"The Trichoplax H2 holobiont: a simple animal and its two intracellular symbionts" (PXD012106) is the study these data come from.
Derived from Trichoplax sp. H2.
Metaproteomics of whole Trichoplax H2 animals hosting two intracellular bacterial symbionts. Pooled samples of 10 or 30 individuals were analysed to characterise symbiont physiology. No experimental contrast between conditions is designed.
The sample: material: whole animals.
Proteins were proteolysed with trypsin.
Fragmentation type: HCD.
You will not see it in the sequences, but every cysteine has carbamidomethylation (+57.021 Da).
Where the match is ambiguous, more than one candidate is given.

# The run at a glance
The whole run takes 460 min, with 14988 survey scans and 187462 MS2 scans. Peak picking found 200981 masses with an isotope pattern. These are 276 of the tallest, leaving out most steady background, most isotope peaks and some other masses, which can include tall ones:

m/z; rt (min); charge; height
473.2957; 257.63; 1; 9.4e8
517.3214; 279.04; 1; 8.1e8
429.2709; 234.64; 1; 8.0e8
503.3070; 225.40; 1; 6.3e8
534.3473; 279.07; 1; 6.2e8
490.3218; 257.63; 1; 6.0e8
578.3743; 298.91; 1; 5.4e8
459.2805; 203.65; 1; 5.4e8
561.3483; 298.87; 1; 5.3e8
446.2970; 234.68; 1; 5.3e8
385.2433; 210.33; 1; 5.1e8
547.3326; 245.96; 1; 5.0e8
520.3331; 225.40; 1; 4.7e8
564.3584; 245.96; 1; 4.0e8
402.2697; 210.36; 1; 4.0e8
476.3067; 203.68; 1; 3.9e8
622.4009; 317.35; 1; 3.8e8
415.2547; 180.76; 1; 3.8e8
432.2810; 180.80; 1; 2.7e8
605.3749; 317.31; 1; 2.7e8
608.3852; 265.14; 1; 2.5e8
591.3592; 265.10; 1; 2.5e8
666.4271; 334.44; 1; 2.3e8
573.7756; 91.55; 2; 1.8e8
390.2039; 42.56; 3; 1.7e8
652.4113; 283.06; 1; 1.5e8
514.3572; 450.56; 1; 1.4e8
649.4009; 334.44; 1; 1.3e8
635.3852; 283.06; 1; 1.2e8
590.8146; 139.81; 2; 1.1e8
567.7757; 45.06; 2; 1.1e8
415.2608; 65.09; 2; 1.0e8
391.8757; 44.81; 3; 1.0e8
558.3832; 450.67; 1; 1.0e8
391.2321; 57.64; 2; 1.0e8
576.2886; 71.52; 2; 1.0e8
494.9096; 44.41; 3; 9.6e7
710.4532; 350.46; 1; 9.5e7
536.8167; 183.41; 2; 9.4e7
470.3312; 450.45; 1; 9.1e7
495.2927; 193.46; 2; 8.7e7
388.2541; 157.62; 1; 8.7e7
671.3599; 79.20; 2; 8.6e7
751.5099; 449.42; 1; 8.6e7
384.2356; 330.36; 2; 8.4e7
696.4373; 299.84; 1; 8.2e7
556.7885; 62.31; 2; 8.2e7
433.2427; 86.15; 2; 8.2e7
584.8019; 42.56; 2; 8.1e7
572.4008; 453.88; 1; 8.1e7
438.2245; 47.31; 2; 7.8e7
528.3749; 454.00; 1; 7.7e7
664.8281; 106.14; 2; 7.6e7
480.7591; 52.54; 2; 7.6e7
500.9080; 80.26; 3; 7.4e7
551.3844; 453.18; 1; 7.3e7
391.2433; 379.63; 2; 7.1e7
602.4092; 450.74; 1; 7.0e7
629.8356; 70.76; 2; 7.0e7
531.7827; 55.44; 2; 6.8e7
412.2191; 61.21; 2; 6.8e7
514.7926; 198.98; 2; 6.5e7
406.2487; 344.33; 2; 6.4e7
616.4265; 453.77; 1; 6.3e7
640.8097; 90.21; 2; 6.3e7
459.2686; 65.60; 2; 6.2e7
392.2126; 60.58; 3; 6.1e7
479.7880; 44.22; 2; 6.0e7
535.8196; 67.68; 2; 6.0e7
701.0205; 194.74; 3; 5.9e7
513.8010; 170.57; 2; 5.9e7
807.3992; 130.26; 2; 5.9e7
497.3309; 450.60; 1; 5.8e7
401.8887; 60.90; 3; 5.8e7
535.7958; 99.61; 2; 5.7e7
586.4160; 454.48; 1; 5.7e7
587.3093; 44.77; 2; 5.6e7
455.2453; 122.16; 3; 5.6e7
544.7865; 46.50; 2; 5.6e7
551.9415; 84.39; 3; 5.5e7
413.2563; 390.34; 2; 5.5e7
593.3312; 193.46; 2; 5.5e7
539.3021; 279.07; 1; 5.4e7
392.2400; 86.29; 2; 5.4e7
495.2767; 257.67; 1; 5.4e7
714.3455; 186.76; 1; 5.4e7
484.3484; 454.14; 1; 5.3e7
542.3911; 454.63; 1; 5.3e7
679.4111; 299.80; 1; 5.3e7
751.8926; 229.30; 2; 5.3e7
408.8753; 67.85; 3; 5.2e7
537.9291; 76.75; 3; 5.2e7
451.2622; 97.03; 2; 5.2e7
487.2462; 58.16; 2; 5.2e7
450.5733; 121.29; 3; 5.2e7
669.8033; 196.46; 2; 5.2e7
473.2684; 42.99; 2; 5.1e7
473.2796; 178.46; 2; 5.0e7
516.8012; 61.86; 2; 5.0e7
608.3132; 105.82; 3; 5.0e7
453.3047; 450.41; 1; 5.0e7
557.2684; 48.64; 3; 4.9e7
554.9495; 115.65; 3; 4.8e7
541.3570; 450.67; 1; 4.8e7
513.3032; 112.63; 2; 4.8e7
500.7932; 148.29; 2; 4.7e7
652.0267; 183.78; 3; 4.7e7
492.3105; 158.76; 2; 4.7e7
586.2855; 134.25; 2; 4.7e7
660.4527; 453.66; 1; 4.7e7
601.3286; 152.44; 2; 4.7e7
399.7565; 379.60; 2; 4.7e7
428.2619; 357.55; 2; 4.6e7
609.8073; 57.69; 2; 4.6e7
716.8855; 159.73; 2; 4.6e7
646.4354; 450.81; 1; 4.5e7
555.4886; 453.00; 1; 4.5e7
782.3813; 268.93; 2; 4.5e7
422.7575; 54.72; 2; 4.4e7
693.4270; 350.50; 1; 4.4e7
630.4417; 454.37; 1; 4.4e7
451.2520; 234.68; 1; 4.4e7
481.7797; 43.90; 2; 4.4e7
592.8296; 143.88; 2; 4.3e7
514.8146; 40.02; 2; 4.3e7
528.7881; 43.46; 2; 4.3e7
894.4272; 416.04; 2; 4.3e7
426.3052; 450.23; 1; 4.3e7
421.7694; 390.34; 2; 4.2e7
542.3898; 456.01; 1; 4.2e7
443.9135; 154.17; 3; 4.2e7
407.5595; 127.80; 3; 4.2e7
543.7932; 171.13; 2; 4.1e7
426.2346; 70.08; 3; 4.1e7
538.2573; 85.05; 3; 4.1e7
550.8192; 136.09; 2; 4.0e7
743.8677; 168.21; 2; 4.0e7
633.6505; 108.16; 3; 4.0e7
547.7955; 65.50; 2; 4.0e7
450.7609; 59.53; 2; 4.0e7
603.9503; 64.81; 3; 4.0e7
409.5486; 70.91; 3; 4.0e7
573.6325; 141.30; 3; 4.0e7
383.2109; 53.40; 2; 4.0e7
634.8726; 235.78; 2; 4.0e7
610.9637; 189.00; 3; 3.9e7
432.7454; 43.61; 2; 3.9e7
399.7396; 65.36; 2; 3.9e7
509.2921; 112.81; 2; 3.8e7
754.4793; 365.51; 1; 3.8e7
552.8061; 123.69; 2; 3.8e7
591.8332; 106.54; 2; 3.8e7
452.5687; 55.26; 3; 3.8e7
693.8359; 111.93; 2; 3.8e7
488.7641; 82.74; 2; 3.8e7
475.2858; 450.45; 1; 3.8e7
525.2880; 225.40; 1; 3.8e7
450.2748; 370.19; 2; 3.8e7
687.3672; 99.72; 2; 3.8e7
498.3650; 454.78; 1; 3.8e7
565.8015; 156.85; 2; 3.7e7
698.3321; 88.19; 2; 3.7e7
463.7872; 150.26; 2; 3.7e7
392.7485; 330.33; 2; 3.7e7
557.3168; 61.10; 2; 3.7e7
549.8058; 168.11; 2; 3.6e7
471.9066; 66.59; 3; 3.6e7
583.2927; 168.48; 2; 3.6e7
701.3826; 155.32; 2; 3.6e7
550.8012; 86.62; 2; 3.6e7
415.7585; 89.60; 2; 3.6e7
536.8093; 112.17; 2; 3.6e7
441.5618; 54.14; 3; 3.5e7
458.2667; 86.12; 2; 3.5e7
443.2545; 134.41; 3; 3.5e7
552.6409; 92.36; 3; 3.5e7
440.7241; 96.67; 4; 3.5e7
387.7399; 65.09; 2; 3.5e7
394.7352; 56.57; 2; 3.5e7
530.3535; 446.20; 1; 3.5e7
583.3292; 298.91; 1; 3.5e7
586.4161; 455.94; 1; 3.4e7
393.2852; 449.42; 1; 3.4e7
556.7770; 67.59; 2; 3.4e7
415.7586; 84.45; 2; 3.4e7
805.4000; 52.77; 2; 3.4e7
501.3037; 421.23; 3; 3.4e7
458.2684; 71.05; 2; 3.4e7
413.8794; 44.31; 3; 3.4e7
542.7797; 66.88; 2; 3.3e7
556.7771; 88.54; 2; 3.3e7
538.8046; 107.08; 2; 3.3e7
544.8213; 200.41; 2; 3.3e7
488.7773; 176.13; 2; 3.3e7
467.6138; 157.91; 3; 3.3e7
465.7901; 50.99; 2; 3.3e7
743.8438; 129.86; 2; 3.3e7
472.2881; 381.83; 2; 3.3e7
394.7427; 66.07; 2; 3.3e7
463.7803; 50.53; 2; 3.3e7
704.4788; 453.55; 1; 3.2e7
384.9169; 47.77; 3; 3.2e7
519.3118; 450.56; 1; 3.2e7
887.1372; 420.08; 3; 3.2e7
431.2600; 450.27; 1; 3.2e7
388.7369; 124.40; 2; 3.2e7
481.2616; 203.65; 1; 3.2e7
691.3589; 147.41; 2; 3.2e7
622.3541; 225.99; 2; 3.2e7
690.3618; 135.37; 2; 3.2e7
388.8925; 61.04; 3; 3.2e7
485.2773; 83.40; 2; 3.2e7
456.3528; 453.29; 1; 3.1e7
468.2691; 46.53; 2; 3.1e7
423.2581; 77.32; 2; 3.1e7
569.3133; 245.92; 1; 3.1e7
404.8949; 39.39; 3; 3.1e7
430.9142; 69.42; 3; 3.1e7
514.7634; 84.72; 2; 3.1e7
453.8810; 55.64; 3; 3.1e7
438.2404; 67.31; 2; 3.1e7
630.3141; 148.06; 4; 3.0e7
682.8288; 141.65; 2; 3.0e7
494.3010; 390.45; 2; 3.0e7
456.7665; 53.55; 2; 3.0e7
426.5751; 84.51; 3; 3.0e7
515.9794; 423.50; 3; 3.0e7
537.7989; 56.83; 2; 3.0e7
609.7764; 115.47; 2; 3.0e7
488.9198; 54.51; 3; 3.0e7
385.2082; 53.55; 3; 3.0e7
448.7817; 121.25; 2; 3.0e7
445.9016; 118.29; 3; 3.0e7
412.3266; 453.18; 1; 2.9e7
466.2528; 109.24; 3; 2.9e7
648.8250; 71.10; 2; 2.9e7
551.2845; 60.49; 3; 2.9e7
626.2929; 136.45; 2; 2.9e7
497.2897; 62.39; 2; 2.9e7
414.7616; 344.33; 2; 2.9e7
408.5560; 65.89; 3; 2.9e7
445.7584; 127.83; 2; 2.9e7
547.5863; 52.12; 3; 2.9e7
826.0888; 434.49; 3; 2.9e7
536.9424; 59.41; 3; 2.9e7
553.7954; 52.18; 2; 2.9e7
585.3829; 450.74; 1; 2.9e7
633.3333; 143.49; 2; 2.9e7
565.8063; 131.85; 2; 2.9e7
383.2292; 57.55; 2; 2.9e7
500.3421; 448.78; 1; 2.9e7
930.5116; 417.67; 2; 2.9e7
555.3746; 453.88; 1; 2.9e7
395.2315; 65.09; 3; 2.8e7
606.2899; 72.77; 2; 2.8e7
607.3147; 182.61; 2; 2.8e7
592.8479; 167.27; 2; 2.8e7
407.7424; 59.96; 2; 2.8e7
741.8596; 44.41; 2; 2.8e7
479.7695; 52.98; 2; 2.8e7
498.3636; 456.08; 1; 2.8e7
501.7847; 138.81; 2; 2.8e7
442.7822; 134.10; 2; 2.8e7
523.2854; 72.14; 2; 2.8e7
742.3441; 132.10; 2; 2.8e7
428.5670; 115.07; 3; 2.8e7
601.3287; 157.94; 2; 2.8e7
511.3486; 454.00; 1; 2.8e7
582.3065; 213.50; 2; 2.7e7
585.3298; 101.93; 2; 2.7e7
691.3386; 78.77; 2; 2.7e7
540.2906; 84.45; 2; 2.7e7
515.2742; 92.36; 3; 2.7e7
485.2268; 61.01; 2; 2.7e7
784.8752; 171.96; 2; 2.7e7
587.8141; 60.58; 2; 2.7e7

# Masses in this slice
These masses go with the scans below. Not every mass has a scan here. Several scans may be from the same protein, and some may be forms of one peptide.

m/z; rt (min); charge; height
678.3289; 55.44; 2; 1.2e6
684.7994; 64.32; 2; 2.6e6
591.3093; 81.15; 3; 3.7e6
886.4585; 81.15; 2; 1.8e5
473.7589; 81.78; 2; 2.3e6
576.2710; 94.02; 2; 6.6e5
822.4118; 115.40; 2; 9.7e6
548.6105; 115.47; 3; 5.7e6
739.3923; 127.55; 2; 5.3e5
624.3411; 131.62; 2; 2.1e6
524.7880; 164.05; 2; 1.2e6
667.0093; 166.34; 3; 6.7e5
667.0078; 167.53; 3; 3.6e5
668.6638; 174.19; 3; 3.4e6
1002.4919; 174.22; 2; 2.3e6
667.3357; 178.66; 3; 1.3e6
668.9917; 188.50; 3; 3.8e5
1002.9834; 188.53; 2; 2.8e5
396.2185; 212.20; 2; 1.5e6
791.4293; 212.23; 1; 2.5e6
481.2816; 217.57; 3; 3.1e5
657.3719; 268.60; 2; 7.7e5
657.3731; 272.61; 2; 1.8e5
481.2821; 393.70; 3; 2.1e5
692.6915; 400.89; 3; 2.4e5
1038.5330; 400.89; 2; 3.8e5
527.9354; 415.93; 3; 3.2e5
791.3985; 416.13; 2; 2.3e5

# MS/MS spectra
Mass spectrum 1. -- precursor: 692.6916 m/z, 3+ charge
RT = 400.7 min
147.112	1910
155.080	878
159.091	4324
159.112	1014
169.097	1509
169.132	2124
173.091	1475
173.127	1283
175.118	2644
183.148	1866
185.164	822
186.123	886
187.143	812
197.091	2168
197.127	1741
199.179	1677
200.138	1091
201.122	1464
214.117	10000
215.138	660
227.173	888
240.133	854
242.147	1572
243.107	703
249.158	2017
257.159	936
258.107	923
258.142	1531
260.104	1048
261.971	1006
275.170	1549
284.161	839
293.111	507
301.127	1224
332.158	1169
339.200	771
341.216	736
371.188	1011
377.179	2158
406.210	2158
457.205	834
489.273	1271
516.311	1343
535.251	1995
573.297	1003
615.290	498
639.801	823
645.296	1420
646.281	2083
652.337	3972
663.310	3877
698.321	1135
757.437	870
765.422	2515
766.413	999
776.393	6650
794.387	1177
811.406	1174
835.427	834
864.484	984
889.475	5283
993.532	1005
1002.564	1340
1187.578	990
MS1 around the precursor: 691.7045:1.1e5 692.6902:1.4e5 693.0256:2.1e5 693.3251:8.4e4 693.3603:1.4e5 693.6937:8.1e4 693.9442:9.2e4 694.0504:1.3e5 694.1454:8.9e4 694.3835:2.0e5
Best candidate: VNYPVSNWNLLIQEMQK, 99%
Source protein: Aminopeptidase (TRIADDRAFT_20166, B3RHX4, Trichoplax adhaerens)
Peaks accounted for: 214.117 -> b2, 776.393 -> y6, 889.475 -> y7, 159.091 -> Imm-W, 663.310 -> y5, 197.091 -> b2-NH3, 377.179 -> b3, 406.210 -> y3, 169.132 -> PV-CO internal, 646.281 -> y5-NH3, 535.251 -> y4, 147.112 -> y1, 197.127 -> PV internal, 199.179 -> LL-CO internal, 242.147 -> IQ internal, 275.170 -> y2, 258.142 -> y2-NH3, 645.296 -> y5-H2O, 1002.564 -> y8, 301.127 -> NW internal, 332.158 -> y5^2+, 698.321 -> PVSNWN internal, 260.104 -> MQ internal, 371.188 -> IQE internal, 573.297 -> b5, 1187.578 -> b10, 257.159 -> y2-H2O, 258.107 -> QE internal, 227.173 -> LL internal, 186.123 -> a2, 284.161 -> PVS internal, 457.205 -> b4-NH3, 341.216 -> NLL internal

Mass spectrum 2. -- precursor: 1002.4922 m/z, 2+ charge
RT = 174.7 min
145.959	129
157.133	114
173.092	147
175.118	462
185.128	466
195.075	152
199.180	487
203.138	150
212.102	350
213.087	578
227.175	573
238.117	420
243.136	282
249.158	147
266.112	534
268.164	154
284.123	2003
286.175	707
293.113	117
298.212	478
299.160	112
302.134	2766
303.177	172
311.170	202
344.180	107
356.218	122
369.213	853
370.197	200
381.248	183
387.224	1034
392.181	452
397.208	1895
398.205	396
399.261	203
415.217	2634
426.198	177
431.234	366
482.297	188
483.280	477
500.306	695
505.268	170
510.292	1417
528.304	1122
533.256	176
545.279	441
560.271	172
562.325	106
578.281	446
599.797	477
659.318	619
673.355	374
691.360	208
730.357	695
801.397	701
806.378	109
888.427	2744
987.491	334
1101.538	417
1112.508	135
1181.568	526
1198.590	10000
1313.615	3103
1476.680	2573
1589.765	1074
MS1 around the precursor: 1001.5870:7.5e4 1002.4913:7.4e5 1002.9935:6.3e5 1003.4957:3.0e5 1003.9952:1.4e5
Best candidate: ETALLYDPNVSAANNQQR, 99%
Source protein: Aminopeptidase (TRIADDRAFT_20166, B3RHX4, Trichoplax adhaerens)
Peaks accounted for: 1198.590 -> y11, 1313.615 -> y12, 302.134 -> b3, 888.427 -> y8, 415.217 -> b4, 1476.680 -> y13, 284.123 -> b3-H2O, 397.208 -> b4-H2O, 510.292 -> b5-H2O, 528.304 -> b5, 1589.765 -> y14, 387.224 -> a4, 286.175 -> TAL internal, 801.397 -> y7, 500.306 -> a5, 730.357 -> y6, 659.318 -> y5, 213.087 -> b2-H2O, 227.175 -> LL internal, 1181.568 -> y11-NH3, 199.180 -> LL-CO internal, 298.212 -> ALL internal, 599.797 -> y11^2+, 185.128 -> AL internal, 175.118 -> y1, 392.181 -> LYD internal, 545.279 -> y4, 1101.538 -> y10, 398.205 -> PNVS internal, 673.355 -> b6-H2O, 431.234 -> y3, 212.102 -> PN internal, 987.491 -> y9, 691.360 -> b6, 399.261 -> TALL internal, 311.170 -> PNV internal, 426.198 -> DPNV internal, 303.177 -> y2, 505.268 -> LLYD internal, 268.164 -> TAL-H2O internal, 173.092 -> TA internal, 157.133 -> AL-CO internal

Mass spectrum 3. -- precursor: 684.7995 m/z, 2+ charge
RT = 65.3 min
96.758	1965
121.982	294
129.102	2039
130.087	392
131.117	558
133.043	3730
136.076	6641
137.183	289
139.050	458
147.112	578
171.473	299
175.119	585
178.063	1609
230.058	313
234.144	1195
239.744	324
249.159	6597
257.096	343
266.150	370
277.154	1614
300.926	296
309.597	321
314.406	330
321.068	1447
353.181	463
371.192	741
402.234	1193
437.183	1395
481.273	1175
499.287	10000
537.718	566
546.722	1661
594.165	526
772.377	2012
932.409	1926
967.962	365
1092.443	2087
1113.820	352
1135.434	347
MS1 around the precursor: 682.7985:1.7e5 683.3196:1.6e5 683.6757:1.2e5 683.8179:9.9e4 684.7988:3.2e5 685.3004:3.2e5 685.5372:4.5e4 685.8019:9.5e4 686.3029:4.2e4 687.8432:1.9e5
Best candidate: YLCCSGEPPASK, 99%
Source protein: Doublecortin domain-containing protein (TRIADDRAFT_54943, B3RTF1, Trichoplax adhaerens)
Peaks accounted for: 499.287 -> y5, 136.076 -> Imm-Y, 249.159 -> a2, 133.043 -> Imm-C(cam), 1092.443 -> y10, 129.102 -> y1-H2O, 772.377 -> y8, 932.409 -> y9, 546.722 -> y10^2+, 277.154 -> b2, 321.068 -> CC internal, 437.183 -> b3, 234.144 -> y2, 402.234 -> y4, 481.273 -> y5-H2O, 147.112 -> y1, 537.718 -> y10-H2O^2+, 353.181 -> PPAS internal, 130.087 -> y1-NH3, 266.150 -> PPA internal, 1135.434 -> b10

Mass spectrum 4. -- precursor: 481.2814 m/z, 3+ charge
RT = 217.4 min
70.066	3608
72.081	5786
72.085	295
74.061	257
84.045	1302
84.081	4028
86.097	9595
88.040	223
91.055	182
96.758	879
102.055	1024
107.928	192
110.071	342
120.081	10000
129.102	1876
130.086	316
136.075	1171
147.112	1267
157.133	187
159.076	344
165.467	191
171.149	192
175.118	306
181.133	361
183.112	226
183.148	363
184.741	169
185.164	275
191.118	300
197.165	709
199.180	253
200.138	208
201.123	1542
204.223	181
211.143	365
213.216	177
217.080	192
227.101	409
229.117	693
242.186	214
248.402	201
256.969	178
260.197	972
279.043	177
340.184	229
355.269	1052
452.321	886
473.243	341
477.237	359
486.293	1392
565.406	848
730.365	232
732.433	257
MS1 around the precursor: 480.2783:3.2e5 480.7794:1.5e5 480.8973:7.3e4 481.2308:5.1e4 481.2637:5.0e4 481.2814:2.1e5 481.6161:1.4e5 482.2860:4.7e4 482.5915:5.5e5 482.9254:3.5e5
Best candidate: KIIPLFDEPELK, 99%
Source protein: Aminopeptidase (TRIADDRAFT_20166, B3RHX4, Trichoplax adhaerens)
Peaks accounted for: 120.081 -> Imm-F, 86.097 -> Imm-L/I, 84.081 -> Imm-K-NH3, 70.066 -> Imm-P, 129.102 -> y1-H2O, 486.293 -> y4, 84.045 -> Imm-E-H2O, 147.112 -> y1, 355.269 -> b3, 102.055 -> Imm-E, 260.197 -> y2, 452.321 -> b4, 565.406 -> b5, 227.101 -> EP internal, 211.143 -> IP internal, 183.148 -> IP-CO internal, 130.086 -> y1-NH3, 74.061 -> y1^2+, 730.365 -> y6, 340.184 -> PEL internal, 88.040 -> Imm-D, 242.186 -> b2

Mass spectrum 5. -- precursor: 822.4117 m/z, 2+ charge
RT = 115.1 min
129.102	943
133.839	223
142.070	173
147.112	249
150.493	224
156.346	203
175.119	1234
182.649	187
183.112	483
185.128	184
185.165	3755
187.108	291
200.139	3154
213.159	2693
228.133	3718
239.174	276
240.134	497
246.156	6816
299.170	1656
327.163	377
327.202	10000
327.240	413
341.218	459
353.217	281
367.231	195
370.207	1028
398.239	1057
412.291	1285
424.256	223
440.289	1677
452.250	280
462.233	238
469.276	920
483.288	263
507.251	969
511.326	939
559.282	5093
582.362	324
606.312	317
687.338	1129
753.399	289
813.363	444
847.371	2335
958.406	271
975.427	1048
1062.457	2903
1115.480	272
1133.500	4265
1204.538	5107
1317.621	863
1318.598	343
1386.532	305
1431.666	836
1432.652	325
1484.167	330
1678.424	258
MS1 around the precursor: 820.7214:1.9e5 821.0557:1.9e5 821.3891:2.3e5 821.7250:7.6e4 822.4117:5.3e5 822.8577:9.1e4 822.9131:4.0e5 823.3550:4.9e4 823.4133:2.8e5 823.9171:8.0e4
Best candidate: VINIAASQCQPTDAR, 99%
Source protein: Aminopeptidase (TRIADDRAFT_20166, B3RHX4, Trichoplax adhaerens)
Peaks accounted for: 327.202 -> b3, 246.156 -> y2, 1204.538 -> y11, 559.282 -> y5, 1133.500 -> y10, 185.165 -> a2, 228.133 -> IN internal, 200.139 -> IN-CO internal, 1062.457 -> y9, 213.159 -> b2, 847.371 -> y7, 440.289 -> b4, 299.170 -> NIA internal, 412.291 -> a4, 175.119 -> y1, 687.338 -> y6, 975.427 -> y8, 370.207 -> NIAA internal, 511.326 -> b5, 1317.621 -> y12, 1431.666 -> y13, 341.218 -> INI internal, 327.163 -> QPT internal, 582.362 -> b6, 1115.480 -> y10-H2O, 958.406 -> y8-NH3, 462.233 -> y4, 185.128 -> IA internal

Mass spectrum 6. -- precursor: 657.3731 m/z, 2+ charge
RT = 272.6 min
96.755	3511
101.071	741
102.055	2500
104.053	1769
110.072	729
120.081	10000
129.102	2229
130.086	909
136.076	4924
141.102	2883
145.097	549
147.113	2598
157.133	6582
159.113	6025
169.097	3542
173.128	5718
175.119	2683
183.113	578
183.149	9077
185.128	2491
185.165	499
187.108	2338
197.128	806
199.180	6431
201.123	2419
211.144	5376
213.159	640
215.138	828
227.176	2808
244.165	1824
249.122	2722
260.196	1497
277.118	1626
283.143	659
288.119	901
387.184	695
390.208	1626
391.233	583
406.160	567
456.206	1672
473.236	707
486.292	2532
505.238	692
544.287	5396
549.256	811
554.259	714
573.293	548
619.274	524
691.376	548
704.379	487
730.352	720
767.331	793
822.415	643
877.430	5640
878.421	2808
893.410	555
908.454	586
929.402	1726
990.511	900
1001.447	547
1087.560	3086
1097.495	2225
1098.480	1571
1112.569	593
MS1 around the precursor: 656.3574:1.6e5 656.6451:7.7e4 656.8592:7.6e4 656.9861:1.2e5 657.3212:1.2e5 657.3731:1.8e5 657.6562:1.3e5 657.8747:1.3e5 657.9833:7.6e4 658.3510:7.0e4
Relative to scan 4, the neutral mass is about 128.09 Da lighter. Recurring here: that scan's y1, y2 and y4. Moved by the same mass: that scan's b3 to 227.176 (b2 here).
Best candidate: IIPLFDEPELK, 99%
Source protein: Aminopeptidase (TRIADDRAFT_20166, B3RHX4, Trichoplax adhaerens)
Peaks accounted for: 120.081 -> Imm-F, 199.180 -> a2, 877.430 -> y7, 544.287 -> y9^2+, 1087.560 -> y9, 227.176 -> b2, 147.113 -> y1, 486.292 -> y4, 102.055 -> Imm-E, 129.102 -> y1-H2O, 260.196 -> y2, 130.086 -> y1-NH3, 990.511 -> y8, 473.236 -> PLFD internal

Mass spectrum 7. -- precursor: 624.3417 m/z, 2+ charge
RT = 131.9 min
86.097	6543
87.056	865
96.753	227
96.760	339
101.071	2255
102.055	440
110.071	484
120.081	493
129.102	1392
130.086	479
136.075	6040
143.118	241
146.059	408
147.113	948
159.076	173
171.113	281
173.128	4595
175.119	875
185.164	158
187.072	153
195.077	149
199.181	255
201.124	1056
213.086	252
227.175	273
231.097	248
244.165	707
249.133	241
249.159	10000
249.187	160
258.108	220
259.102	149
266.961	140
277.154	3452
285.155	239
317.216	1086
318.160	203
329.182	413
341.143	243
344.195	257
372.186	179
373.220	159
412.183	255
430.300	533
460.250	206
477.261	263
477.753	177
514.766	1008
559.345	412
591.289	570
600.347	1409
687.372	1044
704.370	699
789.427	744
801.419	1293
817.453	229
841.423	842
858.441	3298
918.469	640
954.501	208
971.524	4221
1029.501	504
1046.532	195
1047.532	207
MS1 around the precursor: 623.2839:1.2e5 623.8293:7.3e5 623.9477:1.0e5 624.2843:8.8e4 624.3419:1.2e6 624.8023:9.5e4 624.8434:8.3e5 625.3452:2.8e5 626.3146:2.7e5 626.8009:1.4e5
Best candidate: YILGNSPNTIR, 99%
Source protein: Aminopeptidase (TRIADDRAFT_20166, B3RHX4, Trichoplax adhaerens)
Peaks accounted for: 249.159 -> a2, 86.097 -> Imm-L/I, 136.075 -> Imm-Y, 971.524 -> y9, 277.154 -> b2, 858.441 -> y8, 600.347 -> y5, 801.419 -> y7, 687.372 -> y6, 175.119 -> y1, 87.056 -> Imm-N, 841.423 -> b8-H2O, 329.182 -> NTI internal, 171.113 -> LG internal, 227.175 -> IL internal, 477.261 -> y9-H2O^2+, 344.195 -> y6^2+, 199.181 -> IL-CO internal, 143.118 -> LG-CO internal, 285.155 -> LGN internal, 954.501 -> y9-NH3, 372.186 -> LGNS internal, 477.753 -> y9-NH3^2+, 259.102 -> GNS internal

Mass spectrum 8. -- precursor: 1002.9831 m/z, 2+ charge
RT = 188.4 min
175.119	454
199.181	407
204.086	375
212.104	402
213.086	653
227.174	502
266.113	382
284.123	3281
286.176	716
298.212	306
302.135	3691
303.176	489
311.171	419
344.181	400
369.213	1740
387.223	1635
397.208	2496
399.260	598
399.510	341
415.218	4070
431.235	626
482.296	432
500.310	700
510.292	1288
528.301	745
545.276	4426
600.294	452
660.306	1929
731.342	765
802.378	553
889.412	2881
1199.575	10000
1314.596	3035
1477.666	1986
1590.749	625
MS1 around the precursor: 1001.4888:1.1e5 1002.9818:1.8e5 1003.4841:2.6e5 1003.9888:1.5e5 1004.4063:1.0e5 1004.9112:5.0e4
Against scan 2, the neutral mass is about 0.98 Da heavier. Shared peaks include scan 2's b3, b4, b5, y1, y2, y3 and y4. Moved by the same mass: scan 2's y5 to 660.306, y6 to 731.342, y7 to 802.378, y8 to 889.412, y11 to 1199.575.
Best candidate: ETALLYDPNVSAAN[+0.9840]NQQR, 90% / ETALLYDPNVSAANN[+0.9840]QQR, 5%
Source protein: Aminopeptidase (TRIADDRAFT_20166, B3RHX4, Trichoplax adhaerens)
Peaks accounted for under the best match: 1199.575 -> y11, 545.276 -> y4, 415.218 -> b4, 302.135 -> b3, 284.123 -> b3-H2O, 1314.596 -> y12, 889.412 -> y8, 397.208 -> b4-H2O, 1477.666 -> y13, 660.306 -> y5, 387.223 -> a4, 510.292 -> b5-H2O, 731.342 -> y6, 528.301 -> b5, 286.176 -> TAL internal, 500.310 -> a5, 213.086 -> b2-H2O, 431.235 -> y3, 1590.749 -> y14, 399.260 -> TALL internal, 802.378 -> y7, 227.174 -> LL internal, 303.176 -> y2, 175.119 -> y1, 600.294 -> y11^2+, 311.171 -> PNV internal, 199.181 -> LL-CO internal, 212.104 -> PN internal, 298.212 -> ALL internal

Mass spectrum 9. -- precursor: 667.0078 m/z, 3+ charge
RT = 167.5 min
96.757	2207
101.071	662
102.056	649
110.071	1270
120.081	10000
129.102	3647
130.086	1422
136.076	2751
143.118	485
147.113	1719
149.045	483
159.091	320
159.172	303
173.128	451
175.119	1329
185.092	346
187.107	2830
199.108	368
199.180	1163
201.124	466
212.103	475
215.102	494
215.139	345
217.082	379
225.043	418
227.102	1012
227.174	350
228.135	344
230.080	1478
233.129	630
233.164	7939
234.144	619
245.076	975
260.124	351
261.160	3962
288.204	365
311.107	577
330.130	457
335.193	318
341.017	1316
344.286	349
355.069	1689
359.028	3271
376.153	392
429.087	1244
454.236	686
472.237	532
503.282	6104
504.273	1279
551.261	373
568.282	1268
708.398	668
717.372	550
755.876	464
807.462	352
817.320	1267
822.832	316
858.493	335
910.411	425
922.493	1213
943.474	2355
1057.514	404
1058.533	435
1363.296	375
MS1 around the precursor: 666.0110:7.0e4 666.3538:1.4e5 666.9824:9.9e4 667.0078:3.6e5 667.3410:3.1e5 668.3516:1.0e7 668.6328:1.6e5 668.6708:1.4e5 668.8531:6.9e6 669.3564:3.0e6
Best candidate: FLLDPNNKNPEVDPATSK, 99%
Source protein: Aminopeptidase (TRIADDRAFT_20166, B3RHX4, Trichoplax adhaerens)
Peaks accounted for: 120.081 -> Imm-F, 233.164 -> a2, 503.282 -> y5, 261.160 -> b2, 129.102 -> y1-H2O, 187.107 -> VD-CO internal, 943.474 -> y9, 147.113 -> y1, 130.086 -> y1-NH3, 568.282 -> PNNKN internal, 199.180 -> LL-CO internal, 227.102 -> PE internal, 102.056 -> Imm-E, 234.144 -> y2, 717.372 -> y7, 472.237 -> y9^2+, 215.102 -> VD internal, 212.103 -> PN internal, 755.876 -> y14^2+, 1057.514 -> y10, 199.108 -> PE-CO internal, 260.124 -> ATS internal, 227.174 -> LL internal, 335.193 -> y3

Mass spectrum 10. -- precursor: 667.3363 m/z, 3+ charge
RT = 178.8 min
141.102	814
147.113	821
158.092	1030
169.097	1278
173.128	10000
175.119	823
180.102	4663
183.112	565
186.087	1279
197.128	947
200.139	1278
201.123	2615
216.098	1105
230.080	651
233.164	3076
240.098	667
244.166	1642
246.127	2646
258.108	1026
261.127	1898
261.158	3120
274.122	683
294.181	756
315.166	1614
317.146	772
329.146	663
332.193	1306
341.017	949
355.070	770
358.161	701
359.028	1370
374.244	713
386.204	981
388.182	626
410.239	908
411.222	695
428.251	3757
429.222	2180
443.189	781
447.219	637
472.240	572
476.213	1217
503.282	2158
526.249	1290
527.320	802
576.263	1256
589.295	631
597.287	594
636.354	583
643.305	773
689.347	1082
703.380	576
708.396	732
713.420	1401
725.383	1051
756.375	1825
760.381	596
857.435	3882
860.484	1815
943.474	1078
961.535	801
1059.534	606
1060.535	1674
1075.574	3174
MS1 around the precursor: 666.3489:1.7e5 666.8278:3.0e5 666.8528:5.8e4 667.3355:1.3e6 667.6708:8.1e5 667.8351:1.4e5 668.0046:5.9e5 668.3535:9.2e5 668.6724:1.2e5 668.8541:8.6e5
Best candidate: FLLDPNN[+0.9840]KNPEVDPATSK, 25% / FLLDPN[+0.9840]NKNPEVDPATSK, 20% / FLLDPNNKN[+0.9840]PEVDPATSK, 15%
Source protein: Aminopeptidase (TRIADDRAFT_20166, B3RHX4, Trichoplax adhaerens), if the peptide is right
Peaks accounted for under the best match: 261.158 -> b2, 233.164 -> a2, 503.282 -> y5, 756.375 -> y14^2+, 943.474 -> b8, 147.113 -> y1, 374.244 -> b3, 472.240 -> b8^2+

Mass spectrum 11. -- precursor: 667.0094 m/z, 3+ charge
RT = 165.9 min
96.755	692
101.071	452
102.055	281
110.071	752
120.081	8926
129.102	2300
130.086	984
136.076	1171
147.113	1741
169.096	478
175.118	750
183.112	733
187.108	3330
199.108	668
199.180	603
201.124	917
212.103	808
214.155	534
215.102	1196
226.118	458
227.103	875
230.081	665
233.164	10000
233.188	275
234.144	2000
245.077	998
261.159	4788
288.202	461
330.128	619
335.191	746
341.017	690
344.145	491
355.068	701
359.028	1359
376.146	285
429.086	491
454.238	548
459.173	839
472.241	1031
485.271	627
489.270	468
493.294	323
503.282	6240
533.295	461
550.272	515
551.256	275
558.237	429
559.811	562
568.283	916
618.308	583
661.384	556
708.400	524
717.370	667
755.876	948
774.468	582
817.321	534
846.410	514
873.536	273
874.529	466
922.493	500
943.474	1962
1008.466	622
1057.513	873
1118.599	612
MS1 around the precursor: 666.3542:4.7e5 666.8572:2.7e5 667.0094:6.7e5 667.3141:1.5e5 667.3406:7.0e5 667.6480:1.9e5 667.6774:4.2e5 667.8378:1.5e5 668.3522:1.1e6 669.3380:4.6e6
Same precursor as scan 9, but 2 min earlier. Recurring here: that scan's y2, y3, y5, y7, y9, y9^2+, y10 and y14^2+.
Best candidate: FLLDPNNKNPEVDPATSK, 99%
Source protein: Aminopeptidase (TRIADDRAFT_20166, B3RHX4, Trichoplax adhaerens)
Peaks accounted for: 233.164 -> a2, 120.081 -> Imm-F, 503.282 -> y5, 261.159 -> b2, 187.108 -> VD-CO internal, 129.102 -> y1-H2O, 234.144 -> y2, 943.474 -> y9, 147.113 -> y1, 215.102 -> VD internal, 472.241 -> y9^2+, 130.086 -> y1-NH3, 755.876 -> y14^2+, 568.283 -> PNNKN internal, 227.103 -> PE internal, 1057.513 -> y10, 212.103 -> PN internal, 335.191 -> y3, 199.108 -> PE-CO internal, 717.370 -> y7, 485.271 -> y5-H2O, 618.308 -> y6, 454.238 -> PNNK internal, 846.410 -> y8, 344.145 -> EVD internal, 169.096 -> PA internal, 489.270 -> b4, 102.055 -> Imm-E

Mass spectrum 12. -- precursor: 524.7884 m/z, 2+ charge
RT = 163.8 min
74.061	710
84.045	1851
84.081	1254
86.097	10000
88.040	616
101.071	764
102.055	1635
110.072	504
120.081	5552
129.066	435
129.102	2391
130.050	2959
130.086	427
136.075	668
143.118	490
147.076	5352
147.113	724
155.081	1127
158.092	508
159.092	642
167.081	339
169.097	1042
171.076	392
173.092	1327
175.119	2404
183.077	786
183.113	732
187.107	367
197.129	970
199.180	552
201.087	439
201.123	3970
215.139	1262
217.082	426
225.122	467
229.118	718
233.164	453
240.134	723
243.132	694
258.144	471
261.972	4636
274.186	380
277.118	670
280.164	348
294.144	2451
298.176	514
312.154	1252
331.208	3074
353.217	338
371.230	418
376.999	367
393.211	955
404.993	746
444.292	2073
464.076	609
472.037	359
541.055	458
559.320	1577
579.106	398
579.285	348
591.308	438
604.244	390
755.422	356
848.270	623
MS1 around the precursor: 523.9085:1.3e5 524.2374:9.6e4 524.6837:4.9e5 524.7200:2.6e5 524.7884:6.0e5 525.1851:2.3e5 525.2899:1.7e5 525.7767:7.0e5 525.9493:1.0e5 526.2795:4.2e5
Best candidate: EKLSPSLFQ, 98%
Source protein: Doublecortin domain-containing protein (TRIADDRAFT_54943, B3RTF1, Trichoplax adhaerens)
Peaks accounted for: 86.097 -> Imm-L/I, 120.081 -> Imm-F, 147.076 -> y1, 130.050 -> y1-NH3, 294.144 -> y2, 84.045 -> Imm-E-H2O, 102.055 -> a1, 84.081 -> Imm-K-NH3, 101.071 -> Imm-Q, 240.134 -> b2-H2O, 277.118 -> y2-NH3, 298.176 -> LSP internal, 258.144 -> b2, 591.308 -> y5, 129.066 -> y1-H2O, 371.230 -> b3, 755.422 -> b7, 280.164 -> LSP-H2O internal, 353.217 -> b3-H2O

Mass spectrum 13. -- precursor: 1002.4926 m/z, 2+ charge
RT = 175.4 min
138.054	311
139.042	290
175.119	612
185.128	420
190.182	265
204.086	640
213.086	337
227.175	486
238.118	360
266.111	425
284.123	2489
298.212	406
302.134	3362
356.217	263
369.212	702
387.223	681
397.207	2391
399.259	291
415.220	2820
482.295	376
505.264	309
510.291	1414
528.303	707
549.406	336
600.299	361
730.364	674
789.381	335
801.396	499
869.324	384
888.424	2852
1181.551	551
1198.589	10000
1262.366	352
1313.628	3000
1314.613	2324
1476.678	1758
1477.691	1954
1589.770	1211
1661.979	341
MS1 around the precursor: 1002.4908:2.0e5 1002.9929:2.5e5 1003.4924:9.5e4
The same precursor as scan 2. Shared peaks include scan 2's y1, y6, y7, y8, y11, y12, y13 and y14.
Best candidate: ETALLYDPNVSAANNQQR, 99%
Source protein: Aminopeptidase (TRIADDRAFT_20166, B3RHX4, Trichoplax adhaerens)
Peaks accounted for: 1198.589 -> y11, 302.134 -> b3, 1313.628 -> y12, 888.424 -> y8, 415.220 -> b4, 284.123 -> b3-H2O, 397.207 -> b4-H2O, 1477.691 -> y13 iso1, 1476.678 -> y13, 510.291 -> b5-H2O, 1589.770 -> y14, 528.303 -> b5, 387.223 -> a4, 730.364 -> y6, 175.119 -> y1, 1181.551 -> y11-NH3, 801.396 -> y7, 227.175 -> LL internal, 185.128 -> AL internal, 298.212 -> ALL internal, 213.086 -> b2-H2O, 505.264 -> LLYD internal, 399.259 -> TALL internal

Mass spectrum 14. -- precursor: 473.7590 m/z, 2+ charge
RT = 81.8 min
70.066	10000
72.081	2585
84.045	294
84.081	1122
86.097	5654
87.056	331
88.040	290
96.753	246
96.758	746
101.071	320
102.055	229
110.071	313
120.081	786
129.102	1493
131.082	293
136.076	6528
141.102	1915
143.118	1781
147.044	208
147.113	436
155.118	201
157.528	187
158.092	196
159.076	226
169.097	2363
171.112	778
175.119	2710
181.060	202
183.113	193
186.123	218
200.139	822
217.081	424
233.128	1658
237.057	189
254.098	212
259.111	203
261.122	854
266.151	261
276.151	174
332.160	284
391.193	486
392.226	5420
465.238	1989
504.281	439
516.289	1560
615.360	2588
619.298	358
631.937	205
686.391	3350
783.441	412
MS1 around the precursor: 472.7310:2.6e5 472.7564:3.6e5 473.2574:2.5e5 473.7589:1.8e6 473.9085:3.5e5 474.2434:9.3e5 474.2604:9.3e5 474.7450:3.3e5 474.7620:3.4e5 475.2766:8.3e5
Best candidate: YPAVNNIR, 99%
Source protein: Aminopeptidase (TRIADDRAFT_20166, B3RHX4, Trichoplax adhaerens)
Peaks accounted for: 70.066 -> Imm-P, 136.076 -> Imm-Y, 86.097 -> Imm-L/I, 392.226 -> y7^2+, 686.391 -> y6, 175.119 -> y1, 615.360 -> y5, 72.081 -> Imm-V, 169.097 -> PA internal, 465.238 -> prec-NH3^2+, 141.102 -> PA-CO internal, 143.118 -> AV-CO internal, 233.128 -> a2, 516.289 -> y4, 261.122 -> b2, 171.112 -> AV internal, 783.441 -> y7, 87.056 -> Imm-N, 332.160 -> b3, 158.092 -> y1-NH3

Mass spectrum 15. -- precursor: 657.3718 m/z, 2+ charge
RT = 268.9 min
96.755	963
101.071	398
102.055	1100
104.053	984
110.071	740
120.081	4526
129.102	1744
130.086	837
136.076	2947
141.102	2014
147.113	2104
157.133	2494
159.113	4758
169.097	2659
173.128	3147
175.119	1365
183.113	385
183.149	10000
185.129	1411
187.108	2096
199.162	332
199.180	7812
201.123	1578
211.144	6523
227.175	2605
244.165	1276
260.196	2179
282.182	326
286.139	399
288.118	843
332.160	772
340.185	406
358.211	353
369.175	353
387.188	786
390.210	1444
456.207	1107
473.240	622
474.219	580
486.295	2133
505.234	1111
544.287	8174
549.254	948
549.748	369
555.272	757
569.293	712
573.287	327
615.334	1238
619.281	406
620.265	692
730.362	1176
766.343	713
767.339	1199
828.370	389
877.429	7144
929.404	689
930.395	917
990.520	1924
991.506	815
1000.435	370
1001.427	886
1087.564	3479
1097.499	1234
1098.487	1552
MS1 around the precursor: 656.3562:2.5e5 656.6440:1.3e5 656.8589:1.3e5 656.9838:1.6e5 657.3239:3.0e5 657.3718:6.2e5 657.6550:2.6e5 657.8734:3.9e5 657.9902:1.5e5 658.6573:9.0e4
Same precursor as scan 6, but 4 min earlier. Recurring here: scan 6's b2, y1, y2, y4, y7, y8, y9 and y9^2+.
Best candidate: IIPLFDEPELK, 99%
Source protein: Aminopeptidase (TRIADDRAFT_20166, B3RHX4, Trichoplax adhaerens)
Peaks accounted for: 544.287 -> y9^2+, 199.180 -> a2, 877.429 -> y7, 120.081 -> Imm-F, 1087.564 -> y9, 227.175 -> b2, 260.196 -> y2, 486.295 -> y4, 147.113 -> y1, 990.520 -> y8, 129.102 -> y1-H2O, 615.334 -> y5, 730.362 -> y6, 102.055 -> Imm-E, 130.086 -> y1-NH3, 473.240 -> PLFD internal, 340.185 -> PEL internal, 358.211 -> PLF internal
Likely interfering peptide: SVTDAVVTVPAYFNDSQR (3+, m/z 656.99): 175.119 -> y1, 187.108 -> b2, 390.210 -> y3, 474.219 -> b5, 505.234 -> y4, 573.287 -> b6, 619.281 -> y5, 766.343 -> y6, 929.404 -> y7, 1097.499 -> y9

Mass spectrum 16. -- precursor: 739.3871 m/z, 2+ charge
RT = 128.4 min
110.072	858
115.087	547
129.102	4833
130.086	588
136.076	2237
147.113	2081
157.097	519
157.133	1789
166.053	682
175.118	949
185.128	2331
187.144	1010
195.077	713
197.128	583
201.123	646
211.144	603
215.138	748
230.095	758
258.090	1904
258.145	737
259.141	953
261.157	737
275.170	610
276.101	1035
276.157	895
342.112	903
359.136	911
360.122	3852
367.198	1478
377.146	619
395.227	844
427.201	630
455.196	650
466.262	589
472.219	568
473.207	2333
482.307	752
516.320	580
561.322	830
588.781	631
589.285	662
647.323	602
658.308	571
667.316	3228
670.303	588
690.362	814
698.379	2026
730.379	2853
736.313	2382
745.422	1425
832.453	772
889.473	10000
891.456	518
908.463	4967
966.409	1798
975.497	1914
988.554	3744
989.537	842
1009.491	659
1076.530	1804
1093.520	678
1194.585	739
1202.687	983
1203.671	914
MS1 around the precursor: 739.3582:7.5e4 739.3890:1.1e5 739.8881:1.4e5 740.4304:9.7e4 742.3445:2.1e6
Best candidate: QM[+15.9949]TLVGSPVVSSTR, 99%
Source protein: Aminopeptidase (TRIADDRAFT_20166, B3RHX4, Trichoplax adhaerens)
Peaks accounted for: 889.473 -> y9, 360.122 -> b3-NH3, 988.554 -> y10, 730.379 -> prec-H2O^2+, 473.207 -> b4-NH3, 258.090 -> b2-H2O, 745.422 -> y7, 276.101 -> b2, 1202.687 -> y12, 259.141 -> y2-NH3, 175.118 -> y1, 359.136 -> b3-H2O, 832.453 -> y8, 377.146 -> b3, 472.219 -> b4-H2O

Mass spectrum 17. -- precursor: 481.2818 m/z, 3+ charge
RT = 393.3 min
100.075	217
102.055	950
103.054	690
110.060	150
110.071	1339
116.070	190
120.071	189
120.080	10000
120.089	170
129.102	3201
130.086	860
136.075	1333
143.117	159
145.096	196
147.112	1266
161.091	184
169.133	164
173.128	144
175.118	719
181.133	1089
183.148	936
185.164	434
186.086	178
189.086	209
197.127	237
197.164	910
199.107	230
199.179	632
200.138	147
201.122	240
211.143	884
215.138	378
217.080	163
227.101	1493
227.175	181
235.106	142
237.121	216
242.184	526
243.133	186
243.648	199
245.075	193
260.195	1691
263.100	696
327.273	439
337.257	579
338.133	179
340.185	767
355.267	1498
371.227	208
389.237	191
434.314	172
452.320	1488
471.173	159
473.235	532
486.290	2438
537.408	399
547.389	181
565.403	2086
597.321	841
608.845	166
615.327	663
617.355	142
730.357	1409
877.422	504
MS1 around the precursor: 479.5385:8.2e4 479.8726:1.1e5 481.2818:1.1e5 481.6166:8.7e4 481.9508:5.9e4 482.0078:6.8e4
The same precursor as scan 4, but 176 min later. The peaks in common include scan 4's b2, b3, b4, b5, y1, y2, y4 and y6.
Best candidate: KIIPLFDEPELK, 99%
Source protein: Aminopeptidase (TRIADDRAFT_20166, B3RHX4, Trichoplax adhaerens)
Peaks accounted for: 120.080 -> Imm-F, 129.102 -> y1-H2O, 486.290 -> y4, 565.403 -> b5, 260.195 -> y2, 355.267 -> b3, 227.101 -> EP internal, 452.320 -> b4, 730.357 -> y6, 147.112 -> y1, 102.055 -> Imm-E, 183.148 -> IP-CO internal, 211.143 -> IP internal, 130.086 -> y1-NH3, 597.321 -> y5-H2O, 340.185 -> PEL internal, 263.100 -> FD internal, 615.327 -> y5, 199.179 -> II-CO internal, 337.257 -> b3-H2O, 473.235 -> PLFD internal, 242.184 -> b2, 877.422 -> y7, 327.273 -> a3, 537.408 -> a5, 215.138 -> EL-CO internal, 199.107 -> EP-CO internal, 371.227 -> y3-H2O, 243.648 -> y4^2+, 245.075 -> DE internal, 389.237 -> y3, 243.133 -> EL internal, 227.175 -> II internal, 547.389 -> b5-H2O, 434.314 -> b4-H2O, 169.133 -> b3-H2O^2+, 217.080 -> DE-CO internal, 235.106 -> FD-CO internal

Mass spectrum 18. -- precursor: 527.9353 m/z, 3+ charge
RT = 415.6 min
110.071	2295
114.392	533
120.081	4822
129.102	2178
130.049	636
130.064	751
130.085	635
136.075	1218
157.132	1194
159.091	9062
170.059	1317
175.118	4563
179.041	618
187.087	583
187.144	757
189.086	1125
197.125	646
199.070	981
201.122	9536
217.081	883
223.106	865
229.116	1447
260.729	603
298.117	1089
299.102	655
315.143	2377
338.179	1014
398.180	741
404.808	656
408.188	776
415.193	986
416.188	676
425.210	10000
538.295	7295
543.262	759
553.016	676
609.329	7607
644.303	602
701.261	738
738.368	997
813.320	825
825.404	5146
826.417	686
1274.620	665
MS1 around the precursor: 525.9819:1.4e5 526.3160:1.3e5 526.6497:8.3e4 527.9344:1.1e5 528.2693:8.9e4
Best candidate: DLWQTLSEAISYR, 99%
Source protein: Aminopeptidase (TRIADDRAFT_20166, B3RHX4, Trichoplax adhaerens)
Peaks accounted for: 425.210 -> y3, 201.122 -> a2, 159.091 -> Imm-W, 609.329 -> y5, 538.295 -> y4, 825.404 -> y7, 175.118 -> y1, 315.143 -> WQ internal, 229.116 -> b2, 136.075 -> Imm-Y, 189.086 -> SE-CO internal, 338.179 -> y2, 738.368 -> y6, 415.193 -> b3, 199.070 -> SE-H2O internal, 217.081 -> SE internal, 408.188 -> y3-NH3, 398.180 -> WQT-H2O internal, 416.188 -> WQT internal, 644.303 -> b5

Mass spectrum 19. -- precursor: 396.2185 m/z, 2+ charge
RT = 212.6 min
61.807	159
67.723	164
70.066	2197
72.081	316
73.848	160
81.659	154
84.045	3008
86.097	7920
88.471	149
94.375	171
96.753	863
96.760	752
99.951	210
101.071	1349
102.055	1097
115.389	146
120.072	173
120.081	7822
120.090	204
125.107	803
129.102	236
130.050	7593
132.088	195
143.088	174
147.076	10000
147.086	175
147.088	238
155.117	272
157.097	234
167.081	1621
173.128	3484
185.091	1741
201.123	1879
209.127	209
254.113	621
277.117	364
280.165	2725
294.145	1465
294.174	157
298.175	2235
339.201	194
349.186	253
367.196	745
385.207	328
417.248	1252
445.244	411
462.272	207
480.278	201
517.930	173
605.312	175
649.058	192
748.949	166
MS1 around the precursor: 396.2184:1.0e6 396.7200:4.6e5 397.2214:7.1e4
Best candidate: LSPSLFQ, 99%
Source protein: Doublecortin domain-containing protein (TRIADDRAFT_54943, B3RTF1, Trichoplax adhaerens)
Peaks accounted for: 147.076 -> y1, 86.097 -> Imm-L/I, 120.081 -> Imm-F, 130.050 -> y1-NH3, 173.128 -> a2, 84.045 -> Imm-Q-NH3, 280.165 -> b3-H2O, 298.175 -> b3, 70.066 -> Imm-P, 201.123 -> b2, 185.091 -> SP internal, 167.081 -> SP-H2O internal, 294.145 -> y2, 101.071 -> Imm-Q, 367.196 -> b4-H2O, 445.244 -> PSLF internal, 277.117 -> y2-NH3, 385.207 -> b4, 157.097 -> SP-CO internal, 480.278 -> b5-H2O

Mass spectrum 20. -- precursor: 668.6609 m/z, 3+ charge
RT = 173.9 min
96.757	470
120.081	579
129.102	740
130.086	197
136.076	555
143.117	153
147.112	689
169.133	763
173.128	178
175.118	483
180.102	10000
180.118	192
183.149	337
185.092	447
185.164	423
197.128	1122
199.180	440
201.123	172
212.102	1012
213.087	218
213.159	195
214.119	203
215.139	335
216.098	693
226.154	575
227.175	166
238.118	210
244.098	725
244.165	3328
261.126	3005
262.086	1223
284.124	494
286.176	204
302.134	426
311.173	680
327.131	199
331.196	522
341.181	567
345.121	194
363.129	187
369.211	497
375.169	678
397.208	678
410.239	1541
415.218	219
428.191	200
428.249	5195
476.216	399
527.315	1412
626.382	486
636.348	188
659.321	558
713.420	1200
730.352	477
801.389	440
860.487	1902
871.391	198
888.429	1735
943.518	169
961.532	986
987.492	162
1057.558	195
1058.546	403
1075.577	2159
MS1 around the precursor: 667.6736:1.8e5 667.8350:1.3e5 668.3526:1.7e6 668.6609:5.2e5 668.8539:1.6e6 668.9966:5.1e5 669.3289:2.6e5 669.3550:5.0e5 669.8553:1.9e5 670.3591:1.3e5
Same neutral mass as scan 2, at another charge. Shared peaks include scan 2's b3, b4, y1, y5, y6, y7, y8 and y9.
Best candidate: ETALLYDPNVSAANNQQR, 90%
Source protein: Aminopeptidase (TRIADDRAFT_20166, B3RHX4, Trichoplax adhaerens)
Peaks accounted for: 888.429 -> y8, 397.208 -> b4-H2O, 659.321 -> y5, 136.076 -> Imm-Y, 284.124 -> b3-H2O, 175.118 -> y1, 730.352 -> y6, 801.389 -> y7, 302.134 -> b3, 415.218 -> b4, 213.087 -> b2-H2O, 871.391 -> y8-NH3, 987.492 -> y9
Likely interfering peptide: IM[+15.9949]NTFSVVPSPK (2+, m/z 668.35): 147.112 -> y1, 244.165 -> y2, 261.126 -> b2, 331.196 -> y3, 375.169 -> b3, 428.249 -> y4, 476.216 -> b4, 527.315 -> y5, 626.382 -> y6, 713.420 -> y7, 860.487 -> y8, 961.532 -> y9, 1075.577 -> y10

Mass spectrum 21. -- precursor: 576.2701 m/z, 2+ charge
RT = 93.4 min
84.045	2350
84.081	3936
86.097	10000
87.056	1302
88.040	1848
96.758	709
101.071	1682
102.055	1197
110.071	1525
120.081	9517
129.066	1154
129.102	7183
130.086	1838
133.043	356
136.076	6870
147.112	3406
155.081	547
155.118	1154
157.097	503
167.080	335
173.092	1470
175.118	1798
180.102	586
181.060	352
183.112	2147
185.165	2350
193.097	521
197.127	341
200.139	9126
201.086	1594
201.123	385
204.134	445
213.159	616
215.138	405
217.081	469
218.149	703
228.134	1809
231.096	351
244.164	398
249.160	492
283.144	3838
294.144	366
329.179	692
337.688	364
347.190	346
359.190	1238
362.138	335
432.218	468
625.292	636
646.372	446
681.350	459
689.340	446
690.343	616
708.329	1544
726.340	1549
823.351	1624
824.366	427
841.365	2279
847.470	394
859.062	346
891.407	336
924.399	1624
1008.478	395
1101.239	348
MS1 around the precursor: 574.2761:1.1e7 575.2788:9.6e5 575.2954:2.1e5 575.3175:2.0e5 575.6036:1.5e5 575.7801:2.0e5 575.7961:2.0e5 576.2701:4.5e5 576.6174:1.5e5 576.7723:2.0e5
Best candidate: NLTDFENNGK, 99%
Source protein: Doublecortin domain-containing protein (TRIADDRAFT_54943, B3RTF1, Trichoplax adhaerens)
Peaks accounted for: 86.097 -> Imm-L/I, 120.081 -> Imm-F, 200.139 -> a2, 129.102 -> y1-H2O, 84.081 -> Imm-K-NH3, 147.112 -> y1, 84.045 -> Imm-E-H2O, 88.040 -> Imm-D, 130.086 -> y1-NH3, 228.134 -> b2, 823.351 -> y7, 924.399 -> y8, 708.329 -> y6, 87.056 -> a1, 102.055 -> Imm-E, 329.179 -> b3, 217.081 -> TD internal, 432.218 -> y4, 204.134 -> y2, 215.138 -> LT internal, 197.127 -> LT-H2O internal

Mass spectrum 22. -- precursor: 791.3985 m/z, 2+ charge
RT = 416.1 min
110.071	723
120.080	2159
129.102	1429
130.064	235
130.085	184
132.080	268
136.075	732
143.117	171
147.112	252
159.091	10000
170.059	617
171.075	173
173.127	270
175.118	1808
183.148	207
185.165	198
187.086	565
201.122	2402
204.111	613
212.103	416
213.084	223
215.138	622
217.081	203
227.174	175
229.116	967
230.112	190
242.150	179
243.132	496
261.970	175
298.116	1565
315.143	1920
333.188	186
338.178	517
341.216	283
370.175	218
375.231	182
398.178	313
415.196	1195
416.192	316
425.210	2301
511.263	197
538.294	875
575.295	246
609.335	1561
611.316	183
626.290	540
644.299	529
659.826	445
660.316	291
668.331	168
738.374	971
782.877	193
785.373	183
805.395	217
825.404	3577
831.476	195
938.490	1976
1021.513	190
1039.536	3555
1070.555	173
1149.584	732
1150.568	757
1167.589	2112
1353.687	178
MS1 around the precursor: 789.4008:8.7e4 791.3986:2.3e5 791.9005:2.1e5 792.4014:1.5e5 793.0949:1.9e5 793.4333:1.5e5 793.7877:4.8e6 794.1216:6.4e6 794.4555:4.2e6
Same neutral mass as scan 18, in a different charge state. Shared peaks include scan 18's b5, y1, y2, y3, y4, y5, y6 and y7.
Best candidate: DLWQTLSEAISYR, 99%
Source protein: Aminopeptidase (TRIADDRAFT_20166, B3RHX4, Trichoplax adhaerens)
Peaks accounted for: 159.091 -> Imm-W, 825.404 -> y7, 1039.536 -> y9, 201.122 -> a2, 425.210 -> y3, 1167.589 -> y10, 938.490 -> y8, 315.143 -> WQ internal, 175.118 -> y1, 609.335 -> y5, 415.196 -> b3, 738.374 -> y6, 229.116 -> b2, 538.294 -> y4, 1150.568 -> y10-NH3, 1149.584 -> y10-H2O, 136.075 -> Imm-Y, 215.138 -> TL internal, 626.290 -> b5-H2O, 644.299 -> b5, 338.178 -> y2, 212.103 -> QT-H2O internal, 416.192 -> WQT internal, 398.178 -> WQT-H2O internal, 575.295 -> y10-H2O^2+, 217.081 -> SE internal, 511.263 -> y9-H2O^2+, 782.877 -> prec-NH3^2+, 230.112 -> QT internal, 1021.513 -> y9-H2O, 1353.687 -> y11, 668.331 -> y11-H2O^2+

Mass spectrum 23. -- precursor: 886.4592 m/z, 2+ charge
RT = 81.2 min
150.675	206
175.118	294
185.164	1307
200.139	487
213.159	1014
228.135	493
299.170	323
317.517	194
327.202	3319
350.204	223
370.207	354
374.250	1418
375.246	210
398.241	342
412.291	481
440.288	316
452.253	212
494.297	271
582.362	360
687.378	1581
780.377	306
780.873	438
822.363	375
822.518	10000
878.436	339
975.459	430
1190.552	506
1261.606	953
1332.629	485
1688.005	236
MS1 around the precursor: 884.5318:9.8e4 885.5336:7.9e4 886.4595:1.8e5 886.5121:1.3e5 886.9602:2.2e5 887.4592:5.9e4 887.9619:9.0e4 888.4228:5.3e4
Against scan 5, the neutral mass is about 128.10 Da heavier. Shared peaks include scan 5's b2, b3, b4 and b6. Moved by the same mass: scan 5's y2 to 374.250 (y3 here), y5 to 687.378 (y6 here), y7 to 975.459 (y8 here), y9 to 1190.552 (y10 here), y10 to 1261.606 (y11 here).
Best candidate: VINIAASQCQPTDARK, 99%
Source protein: Aminopeptidase (TRIADDRAFT_20166, B3RHX4, Trichoplax adhaerens)
Peaks accounted for: 327.202 -> b3, 687.378 -> y6, 374.250 -> y3, 185.164 -> a2, 213.159 -> b2, 1261.606 -> y11, 1190.552 -> y10, 228.135 -> IN internal, 200.139 -> IN-CO internal, 1332.629 -> y12, 412.291 -> a4, 780.873 -> y14^2+ iso1, 975.459 -> y8, 582.362 -> b6, 370.207 -> NIAA internal, 299.170 -> NIA internal, 440.288 -> b4, 780.377 -> y14^2+, 494.297 -> b5-NH3

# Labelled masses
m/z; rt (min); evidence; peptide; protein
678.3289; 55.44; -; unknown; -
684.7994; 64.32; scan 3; YLCCSGEPPASK; Doublecortin domain-containing protein (B3RTF1)
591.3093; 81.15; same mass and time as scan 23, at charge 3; VINIAASQCQPTDARK; Aminopeptidase (B3RHX4)
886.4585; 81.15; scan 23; VINIAASQCQPTDARK; Aminopeptidase (B3RHX4)
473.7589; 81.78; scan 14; YPAVNNIR; Aminopeptidase (B3RHX4)
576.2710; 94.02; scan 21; NLTDFENNGK; Doublecortin domain-containing protein (B3RTF1)
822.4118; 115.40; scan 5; VINIAASQCQPTDAR; Aminopeptidase (B3RHX4)
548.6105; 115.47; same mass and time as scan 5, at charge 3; VINIAASQCQPTDAR; Aminopeptidase (B3RHX4)
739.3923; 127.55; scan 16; QM[+15.9949]TLVGSPVVSSTR; Aminopeptidase (B3RHX4)
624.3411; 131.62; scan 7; YILGNSPNTIR; Aminopeptidase (B3RHX4)
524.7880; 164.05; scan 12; EKLSPSLFQ; Doublecortin domain-containing protein (B3RTF1)
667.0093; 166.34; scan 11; FLLDPNNKNPEVDPATSK; Aminopeptidase (B3RHX4)
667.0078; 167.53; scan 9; FLLDPNNKNPEVDPATSK; Aminopeptidase (B3RHX4)
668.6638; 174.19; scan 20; ETALLYDPNVSAANNQQR; Aminopeptidase (B3RHX4)
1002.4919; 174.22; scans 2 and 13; ETALLYDPNVSAANNQQR; Aminopeptidase (B3RHX4)
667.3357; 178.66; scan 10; FLLDPNN[+0.9840]KNPEVDPATSK (only a guess); Aminopeptidase (B3RHX4), if the peptide is right
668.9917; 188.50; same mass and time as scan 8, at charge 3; ETALLYDPNVSAAN[+0.9840]NQQR (site uncertain); Aminopeptidase (B3RHX4)
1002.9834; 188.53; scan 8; ETALLYDPNVSAAN[+0.9840]NQQR (site uncertain); Aminopeptidase (B3RHX4)
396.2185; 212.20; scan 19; LSPSLFQ; Doublecortin domain-containing protein (B3RTF1)
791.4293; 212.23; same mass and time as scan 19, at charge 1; LSPSLFQ; Doublecortin domain-containing protein (B3RTF1)
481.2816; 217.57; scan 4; KIIPLFDEPELK; Aminopeptidase (B3RHX4)
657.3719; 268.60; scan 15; IIPLFDEPELK; Aminopeptidase (B3RHX4)
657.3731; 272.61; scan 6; IIPLFDEPELK; Aminopeptidase (B3RHX4)
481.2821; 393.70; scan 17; KIIPLFDEPELK; Aminopeptidase (B3RHX4)
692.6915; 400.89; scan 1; VNYPVSNWNLLIQEMQK; Aminopeptidase (B3RHX4)
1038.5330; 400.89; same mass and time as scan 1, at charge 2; VNYPVSNWNLLIQEMQK; Aminopeptidase (B3RHX4)
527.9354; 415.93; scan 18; DLWQTLSEAISYR; Aminopeptidase (B3RHX4)
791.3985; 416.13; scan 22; DLWQTLSEAISYR; Aminopeptidase (B3RHX4)

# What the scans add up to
- Scans 1, 2, 4, 5, 6, 7, 8, 9, 11, 13, 14, 15, 16, 17, 18, 20, 22 and 23: 11 peptides of Aminopeptidase (TRIADDRAFT_20166, B3RHX4, Trichoplax adhaerens). These scans cover residues 27-34, 80-93, 155-181, 313-330, 462-474, 509-526, 541-551 and 582-598 of its 893 residues. Scan 10 may belong here too.
- Scans 3, 12, 19 and 21: 4 peptides of Doublecortin domain-containing protein (TRIADDRAFT_54943, B3RTF1, Trichoplax adhaerens). These scans cover residues 148-178 of its 178 residues.